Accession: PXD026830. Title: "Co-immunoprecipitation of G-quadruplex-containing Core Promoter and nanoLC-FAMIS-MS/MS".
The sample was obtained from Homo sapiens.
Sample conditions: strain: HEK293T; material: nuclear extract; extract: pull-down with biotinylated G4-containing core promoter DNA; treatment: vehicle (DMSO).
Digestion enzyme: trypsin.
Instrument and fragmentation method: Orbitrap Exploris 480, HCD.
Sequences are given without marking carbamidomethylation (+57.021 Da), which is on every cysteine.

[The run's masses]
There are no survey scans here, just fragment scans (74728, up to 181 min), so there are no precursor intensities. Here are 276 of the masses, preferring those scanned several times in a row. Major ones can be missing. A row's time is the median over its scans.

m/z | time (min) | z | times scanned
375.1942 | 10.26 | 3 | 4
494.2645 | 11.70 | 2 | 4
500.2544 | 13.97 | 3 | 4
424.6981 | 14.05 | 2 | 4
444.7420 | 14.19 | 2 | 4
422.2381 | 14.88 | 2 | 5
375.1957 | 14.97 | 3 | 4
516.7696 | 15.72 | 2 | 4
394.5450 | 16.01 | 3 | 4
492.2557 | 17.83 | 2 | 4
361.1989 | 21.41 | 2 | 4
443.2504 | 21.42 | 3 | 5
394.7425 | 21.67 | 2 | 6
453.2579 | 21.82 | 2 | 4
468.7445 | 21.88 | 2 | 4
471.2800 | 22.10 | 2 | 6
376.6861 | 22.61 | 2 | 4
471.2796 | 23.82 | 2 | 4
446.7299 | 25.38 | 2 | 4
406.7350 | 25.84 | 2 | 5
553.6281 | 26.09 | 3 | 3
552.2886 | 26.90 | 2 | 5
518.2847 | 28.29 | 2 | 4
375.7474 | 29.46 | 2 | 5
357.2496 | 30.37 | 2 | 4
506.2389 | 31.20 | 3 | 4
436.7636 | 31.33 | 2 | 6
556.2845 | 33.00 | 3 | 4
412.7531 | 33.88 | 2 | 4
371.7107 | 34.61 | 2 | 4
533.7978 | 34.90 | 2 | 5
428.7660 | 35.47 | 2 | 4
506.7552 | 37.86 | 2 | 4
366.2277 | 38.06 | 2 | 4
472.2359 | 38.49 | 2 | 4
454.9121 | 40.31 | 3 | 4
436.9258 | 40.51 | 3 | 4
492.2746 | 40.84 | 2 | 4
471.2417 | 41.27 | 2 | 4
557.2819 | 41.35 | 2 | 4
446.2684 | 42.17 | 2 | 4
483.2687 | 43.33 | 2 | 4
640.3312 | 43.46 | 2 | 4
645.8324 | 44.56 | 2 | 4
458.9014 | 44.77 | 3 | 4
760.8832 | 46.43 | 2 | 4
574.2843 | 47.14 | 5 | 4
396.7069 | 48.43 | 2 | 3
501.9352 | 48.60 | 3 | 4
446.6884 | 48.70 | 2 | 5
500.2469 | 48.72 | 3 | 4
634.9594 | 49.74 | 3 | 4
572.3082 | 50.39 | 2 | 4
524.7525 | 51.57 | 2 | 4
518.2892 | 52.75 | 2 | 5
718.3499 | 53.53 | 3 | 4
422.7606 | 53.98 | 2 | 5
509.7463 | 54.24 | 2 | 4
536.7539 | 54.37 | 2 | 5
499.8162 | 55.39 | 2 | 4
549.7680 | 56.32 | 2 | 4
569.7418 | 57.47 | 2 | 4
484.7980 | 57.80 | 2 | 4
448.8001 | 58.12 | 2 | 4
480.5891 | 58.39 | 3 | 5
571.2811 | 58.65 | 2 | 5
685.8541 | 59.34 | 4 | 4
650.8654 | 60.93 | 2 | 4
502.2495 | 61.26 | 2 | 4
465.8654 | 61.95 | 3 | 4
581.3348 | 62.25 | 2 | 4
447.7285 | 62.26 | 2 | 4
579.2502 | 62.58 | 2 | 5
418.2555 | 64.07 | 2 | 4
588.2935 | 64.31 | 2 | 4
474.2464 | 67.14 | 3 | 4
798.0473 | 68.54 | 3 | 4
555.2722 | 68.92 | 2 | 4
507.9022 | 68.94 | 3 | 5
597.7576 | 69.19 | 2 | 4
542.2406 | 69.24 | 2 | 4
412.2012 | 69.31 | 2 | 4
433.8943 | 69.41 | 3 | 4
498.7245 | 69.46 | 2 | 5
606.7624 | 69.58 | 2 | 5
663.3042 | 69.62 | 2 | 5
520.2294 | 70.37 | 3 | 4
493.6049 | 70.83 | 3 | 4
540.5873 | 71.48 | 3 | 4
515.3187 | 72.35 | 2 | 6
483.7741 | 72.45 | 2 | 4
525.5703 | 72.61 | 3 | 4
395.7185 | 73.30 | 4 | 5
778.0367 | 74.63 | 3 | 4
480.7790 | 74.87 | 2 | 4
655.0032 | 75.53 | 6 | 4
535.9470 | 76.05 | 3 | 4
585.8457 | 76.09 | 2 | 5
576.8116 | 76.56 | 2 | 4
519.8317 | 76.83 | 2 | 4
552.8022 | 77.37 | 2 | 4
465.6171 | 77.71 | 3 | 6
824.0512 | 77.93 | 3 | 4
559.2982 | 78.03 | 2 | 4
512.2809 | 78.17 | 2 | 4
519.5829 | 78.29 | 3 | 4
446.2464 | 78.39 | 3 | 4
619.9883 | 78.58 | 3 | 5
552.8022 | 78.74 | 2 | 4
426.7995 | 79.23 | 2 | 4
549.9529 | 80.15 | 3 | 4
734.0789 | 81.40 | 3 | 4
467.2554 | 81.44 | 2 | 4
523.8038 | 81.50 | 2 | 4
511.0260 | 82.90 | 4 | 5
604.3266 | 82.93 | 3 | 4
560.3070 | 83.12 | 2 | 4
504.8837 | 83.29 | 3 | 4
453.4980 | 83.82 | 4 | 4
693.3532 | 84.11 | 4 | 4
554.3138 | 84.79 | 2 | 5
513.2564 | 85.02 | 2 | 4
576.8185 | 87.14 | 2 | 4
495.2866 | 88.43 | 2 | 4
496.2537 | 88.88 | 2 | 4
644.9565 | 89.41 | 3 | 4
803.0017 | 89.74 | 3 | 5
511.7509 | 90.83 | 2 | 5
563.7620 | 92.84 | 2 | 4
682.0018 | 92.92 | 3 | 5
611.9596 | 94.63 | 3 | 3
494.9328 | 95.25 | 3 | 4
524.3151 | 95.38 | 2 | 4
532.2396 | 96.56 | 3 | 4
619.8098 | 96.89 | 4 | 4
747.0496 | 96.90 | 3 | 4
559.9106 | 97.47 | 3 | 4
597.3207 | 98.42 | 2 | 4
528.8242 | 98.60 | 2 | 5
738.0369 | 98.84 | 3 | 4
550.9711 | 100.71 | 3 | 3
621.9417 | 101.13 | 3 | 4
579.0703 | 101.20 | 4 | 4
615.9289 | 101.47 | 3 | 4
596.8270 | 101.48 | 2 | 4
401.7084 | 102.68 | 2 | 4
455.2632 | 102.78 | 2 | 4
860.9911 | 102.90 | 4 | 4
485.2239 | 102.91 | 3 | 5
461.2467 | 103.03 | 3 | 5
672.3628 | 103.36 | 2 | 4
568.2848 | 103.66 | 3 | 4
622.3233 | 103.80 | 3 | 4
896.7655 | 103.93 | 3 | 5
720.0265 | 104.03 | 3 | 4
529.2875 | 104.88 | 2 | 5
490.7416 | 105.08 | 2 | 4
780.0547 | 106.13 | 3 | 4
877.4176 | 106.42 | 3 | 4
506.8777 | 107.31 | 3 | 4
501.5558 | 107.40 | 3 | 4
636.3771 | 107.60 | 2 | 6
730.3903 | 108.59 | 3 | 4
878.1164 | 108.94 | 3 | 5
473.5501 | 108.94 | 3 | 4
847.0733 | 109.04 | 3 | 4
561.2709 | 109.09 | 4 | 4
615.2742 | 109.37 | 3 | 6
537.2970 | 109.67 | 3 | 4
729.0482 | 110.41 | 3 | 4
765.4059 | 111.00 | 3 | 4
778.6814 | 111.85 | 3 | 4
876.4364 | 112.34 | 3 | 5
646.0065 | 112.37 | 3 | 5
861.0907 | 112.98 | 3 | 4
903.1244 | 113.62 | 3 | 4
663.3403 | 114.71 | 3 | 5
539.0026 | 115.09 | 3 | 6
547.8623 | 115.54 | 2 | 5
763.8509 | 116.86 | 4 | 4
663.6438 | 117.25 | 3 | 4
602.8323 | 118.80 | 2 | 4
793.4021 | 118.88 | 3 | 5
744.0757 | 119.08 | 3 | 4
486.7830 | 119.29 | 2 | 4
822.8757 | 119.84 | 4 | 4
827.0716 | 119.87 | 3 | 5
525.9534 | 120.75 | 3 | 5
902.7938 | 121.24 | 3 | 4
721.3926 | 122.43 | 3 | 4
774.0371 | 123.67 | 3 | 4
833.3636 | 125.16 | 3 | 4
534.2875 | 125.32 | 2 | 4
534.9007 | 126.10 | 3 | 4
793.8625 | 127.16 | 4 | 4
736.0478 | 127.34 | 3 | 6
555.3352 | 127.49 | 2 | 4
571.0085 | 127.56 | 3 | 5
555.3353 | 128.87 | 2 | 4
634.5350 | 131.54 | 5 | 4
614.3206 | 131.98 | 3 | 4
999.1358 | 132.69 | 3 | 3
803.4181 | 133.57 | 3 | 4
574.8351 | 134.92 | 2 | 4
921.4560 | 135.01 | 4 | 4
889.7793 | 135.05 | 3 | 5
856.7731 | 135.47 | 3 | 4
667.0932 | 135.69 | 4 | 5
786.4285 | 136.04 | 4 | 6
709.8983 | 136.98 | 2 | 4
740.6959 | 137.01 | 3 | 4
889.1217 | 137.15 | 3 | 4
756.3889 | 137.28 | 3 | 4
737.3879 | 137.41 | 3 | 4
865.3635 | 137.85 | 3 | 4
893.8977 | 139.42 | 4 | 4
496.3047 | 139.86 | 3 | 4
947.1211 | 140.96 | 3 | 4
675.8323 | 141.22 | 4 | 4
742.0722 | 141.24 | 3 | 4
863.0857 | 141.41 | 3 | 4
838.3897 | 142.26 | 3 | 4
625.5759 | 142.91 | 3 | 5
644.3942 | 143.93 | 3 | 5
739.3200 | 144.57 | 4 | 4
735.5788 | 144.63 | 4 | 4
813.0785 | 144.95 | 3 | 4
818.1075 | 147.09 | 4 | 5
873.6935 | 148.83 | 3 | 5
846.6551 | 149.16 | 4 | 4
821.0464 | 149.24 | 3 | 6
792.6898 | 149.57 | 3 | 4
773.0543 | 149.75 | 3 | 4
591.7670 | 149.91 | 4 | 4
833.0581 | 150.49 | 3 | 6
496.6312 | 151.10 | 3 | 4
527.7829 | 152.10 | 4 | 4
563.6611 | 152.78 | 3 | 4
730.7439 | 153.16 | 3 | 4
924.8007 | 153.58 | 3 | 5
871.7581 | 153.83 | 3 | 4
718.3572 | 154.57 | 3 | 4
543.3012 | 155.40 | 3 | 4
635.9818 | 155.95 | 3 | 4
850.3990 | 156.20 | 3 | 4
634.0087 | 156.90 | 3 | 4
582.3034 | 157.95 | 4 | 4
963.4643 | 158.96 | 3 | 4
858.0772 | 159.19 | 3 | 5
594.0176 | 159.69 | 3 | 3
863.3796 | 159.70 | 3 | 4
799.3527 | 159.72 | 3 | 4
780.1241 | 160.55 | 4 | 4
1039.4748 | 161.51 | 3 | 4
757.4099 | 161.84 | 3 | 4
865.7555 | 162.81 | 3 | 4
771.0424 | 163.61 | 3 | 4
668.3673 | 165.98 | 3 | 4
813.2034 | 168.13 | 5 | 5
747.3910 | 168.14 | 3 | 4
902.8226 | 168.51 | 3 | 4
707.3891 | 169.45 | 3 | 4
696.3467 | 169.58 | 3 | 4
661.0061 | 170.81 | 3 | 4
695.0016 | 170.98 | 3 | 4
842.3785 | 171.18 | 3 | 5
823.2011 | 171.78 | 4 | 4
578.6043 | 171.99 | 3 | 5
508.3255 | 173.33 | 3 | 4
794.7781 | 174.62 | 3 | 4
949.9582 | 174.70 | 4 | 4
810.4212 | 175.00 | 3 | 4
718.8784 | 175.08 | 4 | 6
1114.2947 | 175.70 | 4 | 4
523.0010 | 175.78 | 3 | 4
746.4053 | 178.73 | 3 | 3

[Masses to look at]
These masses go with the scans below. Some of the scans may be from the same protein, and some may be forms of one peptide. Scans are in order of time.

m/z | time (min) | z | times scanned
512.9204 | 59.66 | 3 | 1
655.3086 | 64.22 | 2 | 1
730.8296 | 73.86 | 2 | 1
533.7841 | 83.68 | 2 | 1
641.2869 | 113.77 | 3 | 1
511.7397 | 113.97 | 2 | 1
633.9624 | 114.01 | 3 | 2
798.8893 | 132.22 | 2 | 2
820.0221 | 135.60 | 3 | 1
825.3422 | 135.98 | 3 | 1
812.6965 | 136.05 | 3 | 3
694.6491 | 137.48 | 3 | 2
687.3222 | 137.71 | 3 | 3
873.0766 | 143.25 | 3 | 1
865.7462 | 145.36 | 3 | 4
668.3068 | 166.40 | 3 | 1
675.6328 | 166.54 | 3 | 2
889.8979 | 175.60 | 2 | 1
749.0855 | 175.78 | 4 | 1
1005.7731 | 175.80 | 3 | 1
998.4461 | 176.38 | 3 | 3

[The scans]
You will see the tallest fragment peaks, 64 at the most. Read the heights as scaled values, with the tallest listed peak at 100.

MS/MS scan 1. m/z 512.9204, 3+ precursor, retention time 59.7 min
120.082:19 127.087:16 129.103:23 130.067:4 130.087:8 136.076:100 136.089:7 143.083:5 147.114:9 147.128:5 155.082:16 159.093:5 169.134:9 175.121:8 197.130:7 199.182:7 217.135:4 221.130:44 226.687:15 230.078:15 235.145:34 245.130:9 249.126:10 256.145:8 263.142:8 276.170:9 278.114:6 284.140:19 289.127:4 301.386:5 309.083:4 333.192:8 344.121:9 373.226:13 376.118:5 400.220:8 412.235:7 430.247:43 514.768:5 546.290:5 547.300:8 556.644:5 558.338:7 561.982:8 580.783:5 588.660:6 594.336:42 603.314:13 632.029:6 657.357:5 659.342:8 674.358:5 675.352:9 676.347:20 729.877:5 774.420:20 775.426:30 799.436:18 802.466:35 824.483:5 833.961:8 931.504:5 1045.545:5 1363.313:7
Matched peaks:
147.114: y1
333.192: y2
430.247: y3
558.338: y4
802.466: y6
931.504: y7
1045.545: y8
580.783: y9²⁺
263.142: b2
129.103: y1-H2O
130.087: y1-NH3
412.235: y3-H2O
514.768: y8-NH3²⁺
245.130: b2-H2O
235.145: a2
344.121: internal NDN
373.226: internal PFK
120.082: imm(F)
136.076: imm(Y)
159.093: imm(W)
Sequence: VYNDNEPFKPWK - 99%
From: DNA dC->dU-editing enzyme APOBEC-3C (APOBEC3C, Q9NRW3)

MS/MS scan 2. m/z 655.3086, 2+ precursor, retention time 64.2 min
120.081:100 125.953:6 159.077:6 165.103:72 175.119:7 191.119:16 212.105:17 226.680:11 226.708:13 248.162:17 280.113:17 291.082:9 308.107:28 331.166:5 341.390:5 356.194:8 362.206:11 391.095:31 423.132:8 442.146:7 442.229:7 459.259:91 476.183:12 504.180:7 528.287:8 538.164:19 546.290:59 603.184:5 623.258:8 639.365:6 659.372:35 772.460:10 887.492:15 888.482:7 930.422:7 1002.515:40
Matched peaks:
248.162: y2
362.206: y3
459.259: y4
546.290: y5
659.372: y6
772.460: y7
887.492: y8
1002.515: y9
308.107: b2
423.132: b3
538.164: b4
442.229: y4-NH3
528.287: y5-H2O
280.113: a2
212.105: internal PN
391.095: internal CDD
504.180: internal CDDI
120.081: imm(F)
Sequence: FCDDILSPNTK - 99%
From: DNA dC->dU-editing enzyme APOBEC-3C (APOBEC3C, Q9NRW3)

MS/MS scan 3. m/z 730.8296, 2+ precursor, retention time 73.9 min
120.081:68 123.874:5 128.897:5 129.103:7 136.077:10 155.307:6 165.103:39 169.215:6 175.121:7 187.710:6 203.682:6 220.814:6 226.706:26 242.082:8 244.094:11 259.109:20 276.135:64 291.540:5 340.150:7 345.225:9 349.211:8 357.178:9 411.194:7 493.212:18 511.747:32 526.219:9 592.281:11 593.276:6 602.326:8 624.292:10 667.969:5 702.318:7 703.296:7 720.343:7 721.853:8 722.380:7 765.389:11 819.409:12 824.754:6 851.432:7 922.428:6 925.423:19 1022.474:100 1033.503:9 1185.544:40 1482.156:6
Matched peaks:
175.121: y1
345.225: y3
602.326: y5
765.389: y6
925.423: y7
1022.474: y8
511.747: y8²⁺
1185.544: y9
593.276: y9²⁺
276.135: b2
259.109: b2-NH3
120.081: imm(F)
136.077: imm(Y)
Sequence: FQYPCYQEGLR - 90%
From: DNA dC->dU-editing enzyme APOBEC-3C (APOBEC3C, Q9NRW3)

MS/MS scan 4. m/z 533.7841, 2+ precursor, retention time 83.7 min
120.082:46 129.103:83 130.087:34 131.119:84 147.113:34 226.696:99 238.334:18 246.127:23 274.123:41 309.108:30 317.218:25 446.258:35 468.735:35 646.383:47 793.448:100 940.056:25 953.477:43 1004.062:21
Matched peaks:
147.113: y1
317.218: y3
446.258: y4
646.383: y6
793.448: y7
953.477: y8
274.123: b2
129.103: y1-H2O
130.087: y1-NH3
246.127: a2
120.082: imm(F)
Sequence: LCFTVEGIK - 99%
From: DNA dC->dU-editing enzyme APOBEC-3C (APOBEC3C, Q9NRW3)

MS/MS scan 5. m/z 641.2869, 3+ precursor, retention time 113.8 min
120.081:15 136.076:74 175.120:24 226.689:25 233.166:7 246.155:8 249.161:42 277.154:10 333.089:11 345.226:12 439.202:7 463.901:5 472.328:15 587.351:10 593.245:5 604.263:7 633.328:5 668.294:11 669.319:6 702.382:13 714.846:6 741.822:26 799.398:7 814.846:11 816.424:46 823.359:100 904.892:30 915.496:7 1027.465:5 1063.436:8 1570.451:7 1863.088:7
Matched peaks:
175.120: y1
345.226: y3
604.263: y9²⁺
668.294: y10²⁺
741.822: y11²⁺
823.359: y12²⁺
904.892: y13²⁺
277.154: b2
814.846: y12-NH3²⁺
249.161: a2
439.202: internal YFQ
120.081: imm(F)
136.076: imm(Y)
Sequence: LYYFQYPCYQEGLR and a sodium ion in place of a proton (+21.982 Da), position not fixed by the fragments - 90%
From: DNA dC->dU-editing enzyme APOBEC-3C (APOBEC3C, Q9NRW3)

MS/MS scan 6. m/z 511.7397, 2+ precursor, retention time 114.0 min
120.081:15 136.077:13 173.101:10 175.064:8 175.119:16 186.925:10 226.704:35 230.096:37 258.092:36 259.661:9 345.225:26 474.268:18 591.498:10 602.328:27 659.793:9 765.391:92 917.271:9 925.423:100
Against scan 3, the neutral mass is about 438.18 Da lighter. Recurring here: scan 3's y1, y3, y5, y6 and y7.
Matched peaks:
175.119: y1
345.225: y3
474.268: y4
602.328: y5
765.391: y6
925.423: y7
258.092: b2
230.096: a2
136.077: imm(Y)
Sequence: PCYQEGLR - 99%
From: DNA dC->dU-editing enzyme APOBEC-3C (APOBEC3C, Q9NRW3)

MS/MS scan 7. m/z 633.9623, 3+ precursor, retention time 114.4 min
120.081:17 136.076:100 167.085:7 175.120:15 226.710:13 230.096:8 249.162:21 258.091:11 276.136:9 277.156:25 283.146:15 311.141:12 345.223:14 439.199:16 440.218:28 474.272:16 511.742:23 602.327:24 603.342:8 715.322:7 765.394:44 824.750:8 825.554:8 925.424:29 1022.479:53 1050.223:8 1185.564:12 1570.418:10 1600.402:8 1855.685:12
Against scan 5, this peptide measures about 21.97 Da lighter. The peaks in common include that scan's b2, y1 and y3.
Matched peaks:
175.120: y1
345.223: y3
474.272: y4
602.327: y5
765.394: y6
925.424: y7
1022.479: y8
511.742: y8²⁺
277.156: b2
440.218: b3
249.162: a2
230.096: internal PC-CO
258.091: internal PC
276.136: internal FQ
283.146: internal YF-CO
311.141: internal YF
439.199: internal YFQ
120.081: imm(F)
136.076: imm(Y)
Sequence: LYYFQYPCYQEGLR - 99%
From: DNA dC->dU-editing enzyme APOBEC-3C (APOBEC3C, Q9NRW3)

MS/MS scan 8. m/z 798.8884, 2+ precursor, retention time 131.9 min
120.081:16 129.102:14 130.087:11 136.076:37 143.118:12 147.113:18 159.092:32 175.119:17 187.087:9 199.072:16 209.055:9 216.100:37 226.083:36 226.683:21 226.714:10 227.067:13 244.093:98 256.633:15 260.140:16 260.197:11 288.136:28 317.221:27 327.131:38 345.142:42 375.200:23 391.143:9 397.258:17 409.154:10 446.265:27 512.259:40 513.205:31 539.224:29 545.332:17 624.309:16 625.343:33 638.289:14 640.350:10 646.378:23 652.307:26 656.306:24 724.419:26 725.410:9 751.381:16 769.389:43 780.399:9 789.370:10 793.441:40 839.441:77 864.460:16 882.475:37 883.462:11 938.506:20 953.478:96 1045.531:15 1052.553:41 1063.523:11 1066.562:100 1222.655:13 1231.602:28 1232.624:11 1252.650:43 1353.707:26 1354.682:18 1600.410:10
Compared with scan 4, the neutral mass is about 530.21 Da heavier. Recurring here: that scan's y1, y3, y4, y6, y7 and y8.
Matched peaks:
147.113: y1
260.197: y2
317.221: y3
446.265: y4
545.332: y5
646.378: y6
793.441: y7
953.478: y8
1066.562: y9
1252.650: y10
244.093: b2
345.142: b3
129.102: y1-H2O
130.087: y1-NH3
226.083: b2-H2O
227.067: b2-NH3
327.131: b3-H2O
216.100: a2
260.140: internal TW-CO
288.136: internal TW
391.143: internal CFT-H2O
409.154: internal CFT
120.081: imm(F)
159.092: imm(W)
Sequence: NETWLCFTVEGIK - 99%
From: DNA dC->dU-editing enzyme APOBEC-3C (APOBEC3C, Q9NRW3)
Probable co-eluting peptide: ELFHELIYEGINVDVIHAER, 3+, precursor 799.42. Ions: y1 175.119, y3 375.200, y4 512.259, y5 625.343, b5 656.306, b6 769.389, y7 839.441, b7 882.475, y8 938.506, y9 1052.553, y11 1222.655, b10 1231.602

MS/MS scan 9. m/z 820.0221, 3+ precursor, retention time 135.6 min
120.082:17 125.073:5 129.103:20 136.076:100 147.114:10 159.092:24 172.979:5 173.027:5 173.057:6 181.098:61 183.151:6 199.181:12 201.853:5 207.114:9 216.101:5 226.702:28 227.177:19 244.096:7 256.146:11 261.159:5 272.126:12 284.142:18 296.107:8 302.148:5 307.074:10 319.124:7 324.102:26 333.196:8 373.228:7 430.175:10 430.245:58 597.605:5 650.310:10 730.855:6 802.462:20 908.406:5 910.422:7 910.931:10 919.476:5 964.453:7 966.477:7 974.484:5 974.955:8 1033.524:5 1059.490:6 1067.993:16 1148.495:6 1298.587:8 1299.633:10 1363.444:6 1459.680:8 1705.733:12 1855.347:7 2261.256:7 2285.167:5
Matched peaks:
147.114: y1
333.196: y2
430.245: y3
802.462: y6
1459.680: y11
910.422: y14²⁺
974.955: y15²⁺
1067.993: y16²⁺
324.102: b2
129.103: y1-H2O
207.114: y3-NH3²⁺
1059.490: y16-NH3²⁺
296.107: a2
216.101: internal EN-CO
244.096: internal EN
256.146: internal PW-CO
284.142: internal PW
373.228: internal PFK
430.175: internal WEN
120.082: imm(F)
136.076: imm(Y)
159.092: imm(W)
910.931: y14²⁺ M+1
Sequence: YCWENFVYNDNEPFKPWK with a sodium ion in place of a proton (+21.982 Da) (unlocalised) - 40%
From: DNA dC->dU-editing enzyme APOBEC-3C (APOBEC3C, Q9NRW3), if the peptide is right

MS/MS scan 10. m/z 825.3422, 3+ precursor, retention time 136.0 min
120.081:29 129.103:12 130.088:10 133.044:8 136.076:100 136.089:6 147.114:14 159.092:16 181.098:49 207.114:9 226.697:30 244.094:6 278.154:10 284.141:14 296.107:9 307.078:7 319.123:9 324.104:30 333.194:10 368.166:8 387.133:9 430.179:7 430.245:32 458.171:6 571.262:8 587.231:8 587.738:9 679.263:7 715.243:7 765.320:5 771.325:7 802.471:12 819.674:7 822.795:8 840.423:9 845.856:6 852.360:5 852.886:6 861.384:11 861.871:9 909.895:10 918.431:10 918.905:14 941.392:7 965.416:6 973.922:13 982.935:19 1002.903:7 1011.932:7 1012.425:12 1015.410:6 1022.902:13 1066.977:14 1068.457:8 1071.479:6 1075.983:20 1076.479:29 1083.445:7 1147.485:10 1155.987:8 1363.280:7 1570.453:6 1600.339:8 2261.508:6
Matched peaks:
147.114: y1
333.194: y2
430.245: y3
802.471: y6
861.384: y13²⁺
918.431: y14²⁺
982.935: y15²⁺
1075.983: y16²⁺
1155.987: y17²⁺
324.104: b2
1022.902: b15²⁺
129.103: y1-H2O
130.088: y1-NH3
207.114: y3-NH3²⁺
852.886: y13-NH3²⁺
909.895: y14-NH3²⁺
973.922: y15-H2O²⁺
1066.977: y16-H2O²⁺
1147.485: y17-NH3²⁺
296.107: a2
819.674: precursor-NH3³⁺
244.094: internal EN
284.141: internal PW
120.081: imm(F)
133.044: imm(C(cam))
136.076: imm(Y)
159.092: imm(W)
1076.479: y16²⁺ M+1
Sequence: YCWENFVYNDNEPFKPWK + a calcium ion in place of two protons (+37.947 Da) (site open) - 40%
From: DNA dC->dU-editing enzyme APOBEC-3C (APOBEC3C, Q9NRW3), if the peptide is right

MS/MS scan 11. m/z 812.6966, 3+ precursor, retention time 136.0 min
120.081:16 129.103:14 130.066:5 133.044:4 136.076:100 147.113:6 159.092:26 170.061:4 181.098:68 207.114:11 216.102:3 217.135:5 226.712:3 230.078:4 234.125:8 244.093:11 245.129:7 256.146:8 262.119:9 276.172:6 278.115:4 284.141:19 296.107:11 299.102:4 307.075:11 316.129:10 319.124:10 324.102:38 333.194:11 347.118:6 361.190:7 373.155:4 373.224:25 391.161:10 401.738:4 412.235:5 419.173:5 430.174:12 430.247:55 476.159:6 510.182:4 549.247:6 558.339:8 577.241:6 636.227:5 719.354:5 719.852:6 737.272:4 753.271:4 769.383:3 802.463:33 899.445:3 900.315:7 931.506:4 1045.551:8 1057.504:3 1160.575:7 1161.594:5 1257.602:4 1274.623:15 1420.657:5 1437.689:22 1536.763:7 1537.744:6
Compared with scan 1, this peptide measures about 899.33 Da heavier. The peaks in common include scan 1's y1, y2, y3, y4, y6, y7 and y8.
Matched peaks:
147.113: y1
333.194: y2
430.247: y3
558.339: y4
802.463: y6
401.738: y6²⁺
931.506: y7
1045.551: y8
1160.575: y9
1274.623: y10
1437.689: y11
719.354: y11²⁺
1536.763: y12
899.445: y14²⁺
324.102: b2
510.182: b3
753.271: b5
129.103: y1-H2O
412.235: y3-H2O
207.114: y3-NH3²⁺
1257.602: y10-NH3
1420.657: y11-NH3
296.107: a2
217.135: internal PF-CO
230.078: internal ND
234.125: internal NF-CO
244.093: internal EN
245.129: internal PF
256.146: internal PW-CO
262.119: internal NF
276.172: internal FK
278.115: internal YN
284.141: internal PW
316.129: internal WE
319.124: internal CW-CO
347.118: internal CW
361.190: internal NFV
373.155: internal ENF-H2O
373.224: internal PFK
391.161: internal ENF
430.174: internal WEN
476.159: internal CWE
577.241: internal WENF
120.081: imm(F)
133.044: imm(C(cam))
136.076: imm(Y)
159.092: imm(W)
719.852: y11²⁺ M+1
Sequence: YCWENFVYNDNEPFKPWK - 99%
From: DNA dC->dU-editing enzyme APOBEC-3C (APOBEC3C, Q9NRW3)

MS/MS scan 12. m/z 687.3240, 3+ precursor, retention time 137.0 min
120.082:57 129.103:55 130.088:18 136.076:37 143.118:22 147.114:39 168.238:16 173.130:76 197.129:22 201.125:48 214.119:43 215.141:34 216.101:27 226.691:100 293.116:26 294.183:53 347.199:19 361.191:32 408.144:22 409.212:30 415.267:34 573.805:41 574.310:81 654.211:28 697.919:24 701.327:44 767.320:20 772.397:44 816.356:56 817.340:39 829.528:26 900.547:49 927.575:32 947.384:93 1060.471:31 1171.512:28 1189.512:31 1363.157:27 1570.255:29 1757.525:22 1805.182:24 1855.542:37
Matched peaks:
147.114: y1
294.183: y2
409.212: y3
701.327: y5
816.356: y6
947.384: y7
1060.471: y8
1189.512: y9
201.125: b2
772.397: b8
129.103: y1-H2O
130.088: y1-NH3
1171.512: y9-H2O
173.130: a2
216.101: internal SQ
293.116: internal YE
408.144: internal DYE
120.082: imm(F)
136.076: imm(Y)
Sequence: SLSQEGVAVEIMDYEDFK - 99%
From: DNA dC->dU-editing enzyme APOBEC-3C (APOBEC3C, Q9NRW3)

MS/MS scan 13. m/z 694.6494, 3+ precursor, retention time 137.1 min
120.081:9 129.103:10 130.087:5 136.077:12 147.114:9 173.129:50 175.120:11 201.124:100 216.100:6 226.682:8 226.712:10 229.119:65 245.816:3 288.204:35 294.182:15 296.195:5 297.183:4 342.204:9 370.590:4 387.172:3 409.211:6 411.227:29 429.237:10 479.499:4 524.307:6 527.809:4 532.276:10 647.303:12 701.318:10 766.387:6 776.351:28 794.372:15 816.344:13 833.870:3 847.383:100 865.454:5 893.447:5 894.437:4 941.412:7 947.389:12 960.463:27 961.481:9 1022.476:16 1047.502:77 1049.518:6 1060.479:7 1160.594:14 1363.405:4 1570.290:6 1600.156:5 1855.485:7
Against scan 12, the neutral mass is about 21.98 Da heavier. The peaks in common include that scan's b2, y1, y2, y3, y5, y6, y7 and y8. Shifted by that mass: scan 12's b8 to 794.372.
Matched peaks:
147.114: y1
294.182: y2
409.211: y3
701.318: y5
816.344: y6
947.389: y7
1060.479: y8
833.870: y14²⁺
941.412: y16²⁺
201.124: b2
794.372: b8
893.447: b9
1022.476: b10
129.103: y1-H2O
130.087: y1-NH3
776.351: b8-H2O
173.129: a2
342.204: internal VEI
120.081: imm(F)
136.077: imm(Y)
Sequence: SLSQEGVAVEIMDYEDFK with a sodium ion in place of a proton (+21.982 Da); the site is not settled - 90%
From: DNA dC->dU-editing enzyme APOBEC-3C (APOBEC3C, Q9NRW3)

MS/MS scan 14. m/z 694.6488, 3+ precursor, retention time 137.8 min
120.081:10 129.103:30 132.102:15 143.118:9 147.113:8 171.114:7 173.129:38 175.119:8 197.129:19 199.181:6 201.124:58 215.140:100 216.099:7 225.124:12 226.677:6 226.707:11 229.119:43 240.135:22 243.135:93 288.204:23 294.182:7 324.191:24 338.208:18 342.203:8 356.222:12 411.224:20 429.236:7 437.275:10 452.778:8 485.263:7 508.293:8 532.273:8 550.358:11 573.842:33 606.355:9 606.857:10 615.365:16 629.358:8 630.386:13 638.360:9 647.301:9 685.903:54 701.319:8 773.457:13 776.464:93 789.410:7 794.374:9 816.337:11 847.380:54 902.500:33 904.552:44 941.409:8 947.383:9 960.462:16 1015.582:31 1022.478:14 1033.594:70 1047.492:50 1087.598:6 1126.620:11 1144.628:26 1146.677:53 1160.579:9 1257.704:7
Matched peaks:
147.113: y1
294.182: y2
701.319: y5
816.337: y6
947.383: y7
941.409: y16²⁺
201.124: b2
794.374: b8
1022.478: b10
129.103: y1-H2O
173.129: a2
120.081: imm(F)
Sequence: SLSQEGVAVEIMDYEDFK, carrying a sodium ion in place of a proton (+21.982 Da) at an undetermined site - 40%
From: DNA dC->dU-editing enzyme APOBEC-3C (APOBEC3C, Q9NRW3), if the peptide is right

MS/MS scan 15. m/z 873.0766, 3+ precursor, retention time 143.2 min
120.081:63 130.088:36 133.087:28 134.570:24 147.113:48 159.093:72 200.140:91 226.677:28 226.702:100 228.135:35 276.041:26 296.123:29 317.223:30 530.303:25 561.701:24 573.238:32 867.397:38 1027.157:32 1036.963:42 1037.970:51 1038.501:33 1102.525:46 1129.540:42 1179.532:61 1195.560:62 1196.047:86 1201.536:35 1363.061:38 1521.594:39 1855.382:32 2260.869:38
Matched peaks:
147.113: y1
317.223: y3
1102.525: y18²⁺
1195.560: y19²⁺
228.135: b2
1036.963: b16²⁺
1179.532: b19²⁺
130.088: y1-NH3
200.140: a2
867.397: precursor-NH3³⁺
120.081: imm(F)
159.093: imm(W)
Sequence: NLWEANDRNETWLCFTVEGIK with a sodium ion in place of a proton (+21.982 Da); the site is not settled - 40%
From: DNA dC->dU-editing enzyme APOBEC-3C (APOBEC3C, Q9NRW3), if the peptide is right

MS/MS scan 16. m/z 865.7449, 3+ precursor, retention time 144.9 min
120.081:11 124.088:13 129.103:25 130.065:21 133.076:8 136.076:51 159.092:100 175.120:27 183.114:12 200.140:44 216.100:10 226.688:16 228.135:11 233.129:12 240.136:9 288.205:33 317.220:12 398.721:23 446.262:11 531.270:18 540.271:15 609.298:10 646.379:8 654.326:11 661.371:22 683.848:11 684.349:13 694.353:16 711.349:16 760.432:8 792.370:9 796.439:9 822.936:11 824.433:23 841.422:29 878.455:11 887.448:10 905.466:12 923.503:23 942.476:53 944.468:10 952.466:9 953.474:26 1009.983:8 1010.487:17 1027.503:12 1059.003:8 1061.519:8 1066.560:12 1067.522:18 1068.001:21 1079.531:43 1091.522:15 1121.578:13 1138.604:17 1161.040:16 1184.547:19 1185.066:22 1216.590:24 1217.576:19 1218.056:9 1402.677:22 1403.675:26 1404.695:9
Compared with scan 8, this peptide measures about 998.45 Da heavier. The peaks in common include scan 8's y3, y4, y6, y8 and y9.
Matched peaks:
317.220: y3
446.262: y4
646.379: y6
953.474: y8
1066.560: y9
1091.522: y18²⁺
1184.547: y19²⁺
228.135: b2
129.103: y1-H2O
200.140: a2
120.081: imm(F)
159.092: imm(W)
Sequence: NLWEANDRNETWLCFTVEGIK - 90%
From: DNA dC->dU-editing enzyme APOBEC-3C (APOBEC3C, Q9NRW3)

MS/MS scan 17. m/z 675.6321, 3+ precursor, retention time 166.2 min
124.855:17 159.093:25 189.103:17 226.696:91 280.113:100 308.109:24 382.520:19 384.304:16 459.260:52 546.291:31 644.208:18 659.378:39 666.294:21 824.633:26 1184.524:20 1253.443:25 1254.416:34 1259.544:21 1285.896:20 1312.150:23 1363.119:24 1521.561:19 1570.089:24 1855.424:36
Matched peaks:
459.260: y4
546.291: y5
659.378: y6
1184.524: y10
666.294: y11²⁺
308.109: b2
1253.443: b9
280.113: a2
159.093: imm(W)
Sequence: CFLSWFCDDILSPNTK with a sodium ion in place of a proton (+21.982 Da); the site is not settled - 40%
From: DNA dC->dU-editing enzyme APOBEC-3C (APOBEC3C, Q9NRW3), if the peptide is right

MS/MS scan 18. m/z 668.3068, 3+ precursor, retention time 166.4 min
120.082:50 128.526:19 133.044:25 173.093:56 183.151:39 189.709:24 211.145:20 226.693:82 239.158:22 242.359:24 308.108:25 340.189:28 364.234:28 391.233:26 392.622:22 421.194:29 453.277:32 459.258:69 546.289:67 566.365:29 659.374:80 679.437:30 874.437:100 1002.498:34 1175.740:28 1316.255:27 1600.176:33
Relative to scan 2, this peptide measures about 693.30 Da heavier. Recurring here: scan 2's y4, y5, y6 and y9.
Matched peaks:
459.258: y4
546.289: y5
659.374: y6
1002.498: y9
308.108: b2
421.194: b3
173.093: y3-NH3²⁺
133.044: a1
120.082: imm(F)
Sequence: CFLSWFCDDILSPNTK - 90%
From: DNA dC->dU-editing enzyme APOBEC-3C (APOBEC3C, Q9NRW3)

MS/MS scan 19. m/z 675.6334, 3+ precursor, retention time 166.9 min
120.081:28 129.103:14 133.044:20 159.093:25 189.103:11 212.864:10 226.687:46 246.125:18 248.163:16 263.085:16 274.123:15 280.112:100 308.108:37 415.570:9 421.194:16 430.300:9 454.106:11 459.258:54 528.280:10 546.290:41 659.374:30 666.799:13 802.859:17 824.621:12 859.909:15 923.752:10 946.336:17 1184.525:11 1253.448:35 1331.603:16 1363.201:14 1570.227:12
Relative to scan 18, the neutral mass is about 21.98 Da heavier. The peaks in common include scan 18's b2, b3, y4, y5 and y6.
Matched peaks:
248.163: y2
459.258: y4
546.290: y5
659.374: y6
1184.525: y10
1331.603: y11
802.859: y13²⁺
308.108: b2
421.194: b3
1253.448: b9
129.103: y1-H2O
528.280: y5-H2O
133.044: a1
280.112: a2
246.125: internal SW-CO
274.123: internal SW
120.081: imm(F)
159.093: imm(W)
Sequence: CFLSWFCDDILSPNTK and a sodium ion in place of a proton (+21.982 Da), position not fixed by the fragments - 90%
From: DNA dC->dU-editing enzyme APOBEC-3C (APOBEC3C, Q9NRW3)

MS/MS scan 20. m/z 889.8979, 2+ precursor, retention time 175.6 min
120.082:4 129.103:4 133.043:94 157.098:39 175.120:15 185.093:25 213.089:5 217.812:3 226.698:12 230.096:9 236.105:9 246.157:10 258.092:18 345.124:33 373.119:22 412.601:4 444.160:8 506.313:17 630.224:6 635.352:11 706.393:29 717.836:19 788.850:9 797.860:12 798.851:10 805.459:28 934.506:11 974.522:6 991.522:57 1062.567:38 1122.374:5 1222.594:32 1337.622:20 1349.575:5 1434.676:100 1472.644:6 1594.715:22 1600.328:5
Matched peaks:
175.120: y1
246.157: y2
506.313: y4
635.352: y5
706.393: y6
805.459: y7
934.506: y8
991.522: y9
1062.567: y10
1222.594: y11
1337.622: y12
1434.676: y13
717.836: y13²⁺
1594.715: y14
797.860: y14²⁺
185.093: b2
345.124: b3
788.850: y14-H2O²⁺
157.098: a2
213.089: internal PD
230.096: internal PC-CO
258.092: internal PC
373.119: internal CPD
444.160: internal PDCA
630.224: internal PDCAGE
120.082: imm(F)
133.043: imm(C(cam))
Sequence: SPCPDCAGEVAEFLAR - 99%
From: DNA dC->dU-editing enzyme APOBEC-3C (APOBEC3C, Q9NRW3)

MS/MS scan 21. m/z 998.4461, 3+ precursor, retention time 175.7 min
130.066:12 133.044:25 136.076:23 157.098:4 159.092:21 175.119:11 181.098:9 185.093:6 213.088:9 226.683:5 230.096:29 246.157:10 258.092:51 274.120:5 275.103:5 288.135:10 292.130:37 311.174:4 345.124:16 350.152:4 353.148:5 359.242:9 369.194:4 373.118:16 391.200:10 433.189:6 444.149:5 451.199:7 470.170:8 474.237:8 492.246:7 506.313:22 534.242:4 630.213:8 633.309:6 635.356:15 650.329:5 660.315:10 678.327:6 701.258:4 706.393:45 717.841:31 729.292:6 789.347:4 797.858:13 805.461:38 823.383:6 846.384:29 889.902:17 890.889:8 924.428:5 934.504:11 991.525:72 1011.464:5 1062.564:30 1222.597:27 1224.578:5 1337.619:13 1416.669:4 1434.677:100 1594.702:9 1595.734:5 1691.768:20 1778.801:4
Compared with scan 20, the neutral mass is about 1214.54 Da heavier. Recurring here: scan 20's y9, y10, y11, y12, y13, y13²⁺, y14 and y14²⁺.
Matched peaks:
175.119: y1
246.157: y2
359.242: y3
506.313: y4
635.356: y5
706.393: y6
805.461: y7
934.504: y8
991.525: y9
1062.564: y10
1222.597: y11
1337.619: y12
1434.677: y13
717.841: y13²⁺
1594.702: y14
797.858: y14²⁺
1691.768: y15
846.384: y15²⁺
1778.801: y16
889.902: y16²⁺
292.130: b2
391.200: b3
492.246: b4
678.327: b5
1416.669: y13-H2O
789.347: y14-NH3²⁺
274.120: b2-H2O
275.103: b2-NH3
474.237: b4-H2O
660.315: b5-H2O
823.383: b6-H2O
924.428: b7-H2O
1011.464: b8-H2O
650.329: a5
157.098: internal SP-CO
185.093: internal SP
213.088: internal PD
230.096: internal PC-CO
258.092: internal PC
288.135: internal TW
345.124: internal SPC
350.152: internal WY
373.118: internal CPD
433.189: internal TWY-H2O
451.199: internal TWY
470.170: internal PCPD
133.044: imm(C(cam))
136.076: imm(Y)
159.092: imm(W)
Sequence: YQVTWYTSWSPCPDCAGEVAEFLAR - 99%
From: DNA dC->dU-editing enzyme APOBEC-3C (APOBEC3C, Q9NRW3)

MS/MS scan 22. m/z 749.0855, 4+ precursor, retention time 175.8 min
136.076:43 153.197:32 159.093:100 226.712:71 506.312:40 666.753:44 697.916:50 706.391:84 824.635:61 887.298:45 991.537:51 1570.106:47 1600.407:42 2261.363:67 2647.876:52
The same neutral mass as scan 21, in a different charge state and at about the same time. Shared peaks include that scan's y4, y6 and y9.
Matched peaks:
506.312: y4
706.391: y6
991.537: y9
136.076: imm(Y)
159.093: imm(W)
Sequence: YQVTWYTSWSPCPDCAGEVAEFLAR - 60%
From: DNA dC->dU-editing enzyme APOBEC-3C (APOBEC3C, Q9NRW3), if the peptide is right

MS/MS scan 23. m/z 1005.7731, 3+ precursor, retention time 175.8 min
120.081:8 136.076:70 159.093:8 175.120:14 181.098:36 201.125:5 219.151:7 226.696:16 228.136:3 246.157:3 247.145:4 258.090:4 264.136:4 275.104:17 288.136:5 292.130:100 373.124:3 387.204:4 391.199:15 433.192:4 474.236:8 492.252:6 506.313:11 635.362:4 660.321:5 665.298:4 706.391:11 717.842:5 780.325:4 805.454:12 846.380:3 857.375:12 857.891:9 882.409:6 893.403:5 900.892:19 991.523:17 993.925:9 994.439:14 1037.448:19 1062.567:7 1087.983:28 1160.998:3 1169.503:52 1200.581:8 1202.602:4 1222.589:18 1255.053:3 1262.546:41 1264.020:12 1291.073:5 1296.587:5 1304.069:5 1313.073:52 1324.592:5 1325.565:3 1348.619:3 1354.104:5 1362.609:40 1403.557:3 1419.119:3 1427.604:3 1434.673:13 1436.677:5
Matched peaks: no ion series assigned
Sequence: unknown

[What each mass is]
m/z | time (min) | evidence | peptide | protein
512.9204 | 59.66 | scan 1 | VYNDNEPFKPWK | APOBEC3C
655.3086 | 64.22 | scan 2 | FCDDILSPNTK | APOBEC3C
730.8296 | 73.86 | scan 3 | FQYPCYQEGLR | APOBEC3C
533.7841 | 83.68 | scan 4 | LCFTVEGIK | APOBEC3C
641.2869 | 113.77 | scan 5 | LYYFQYPCYQEGLR with a sodium ion in place of a proton (+21.982 Da) (unlocalised) | APOBEC3C
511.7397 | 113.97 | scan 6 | PCYQEGLR | APOBEC3C
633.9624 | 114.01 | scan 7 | LYYFQYPCYQEGLR | APOBEC3C
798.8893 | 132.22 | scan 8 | NETWLCFTVEGIK | APOBEC3C
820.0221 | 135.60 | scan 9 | YCWENFVYNDNEPFKPWK, carrying a sodium ion in place of a proton (+21.982 Da) at an undetermined site (only a guess) | APOBEC3C, if the peptide is right
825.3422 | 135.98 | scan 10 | YCWENFVYNDNEPFKPWK with a calcium ion in place of two protons (+37.947 Da) (unlocalised) (only a guess) | APOBEC3C, if the peptide is right
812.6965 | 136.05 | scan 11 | YCWENFVYNDNEPFKPWK | APOBEC3C
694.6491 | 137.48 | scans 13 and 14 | SLSQEGVAVEIMDYEDFK with a sodium ion in place of a proton (+21.982 Da); the site is not settled | APOBEC3C
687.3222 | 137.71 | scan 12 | SLSQEGVAVEIMDYEDFK | APOBEC3C
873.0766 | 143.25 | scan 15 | NLWEANDRNETWLCFTVEGIK with a sodium ion in place of a proton (+21.982 Da); the site is not settled (only a guess) | APOBEC3C, if the peptide is right
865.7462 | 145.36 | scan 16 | NLWEANDRNETWLCFTVEGIK | APOBEC3C
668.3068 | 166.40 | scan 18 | CFLSWFCDDILSPNTK | APOBEC3C
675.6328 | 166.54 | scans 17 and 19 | CFLSWFCDDILSPNTK, carrying a sodium ion in place of a proton (+21.982 Da) at an undetermined site | APOBEC3C
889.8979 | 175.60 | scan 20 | SPCPDCAGEVAEFLAR | APOBEC3C
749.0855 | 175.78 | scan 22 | YQVTWYTSWSPCPDCAGEVAEFLAR (uncertain) | APOBEC3C, if the peptide is right
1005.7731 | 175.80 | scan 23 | unassigned | -
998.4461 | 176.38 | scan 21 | YQVTWYTSWSPCPDCAGEVAEFLAR | APOBEC3C

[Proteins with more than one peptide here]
- Scans 1, 2, 3, 4, 5, 6, 7, 8, 11, 12, 13, 16, 18, 19, 20 and 21: 13 peptides of DNA dC->dU-editing enzyme APOBEC-3C (APOBEC3C, Q9NRW3). These scans cover residues 23-43, 70-110 and 123-172 of its 190 residues. Scans 9, 10, 14, 15, 17 and 22 may belong here too.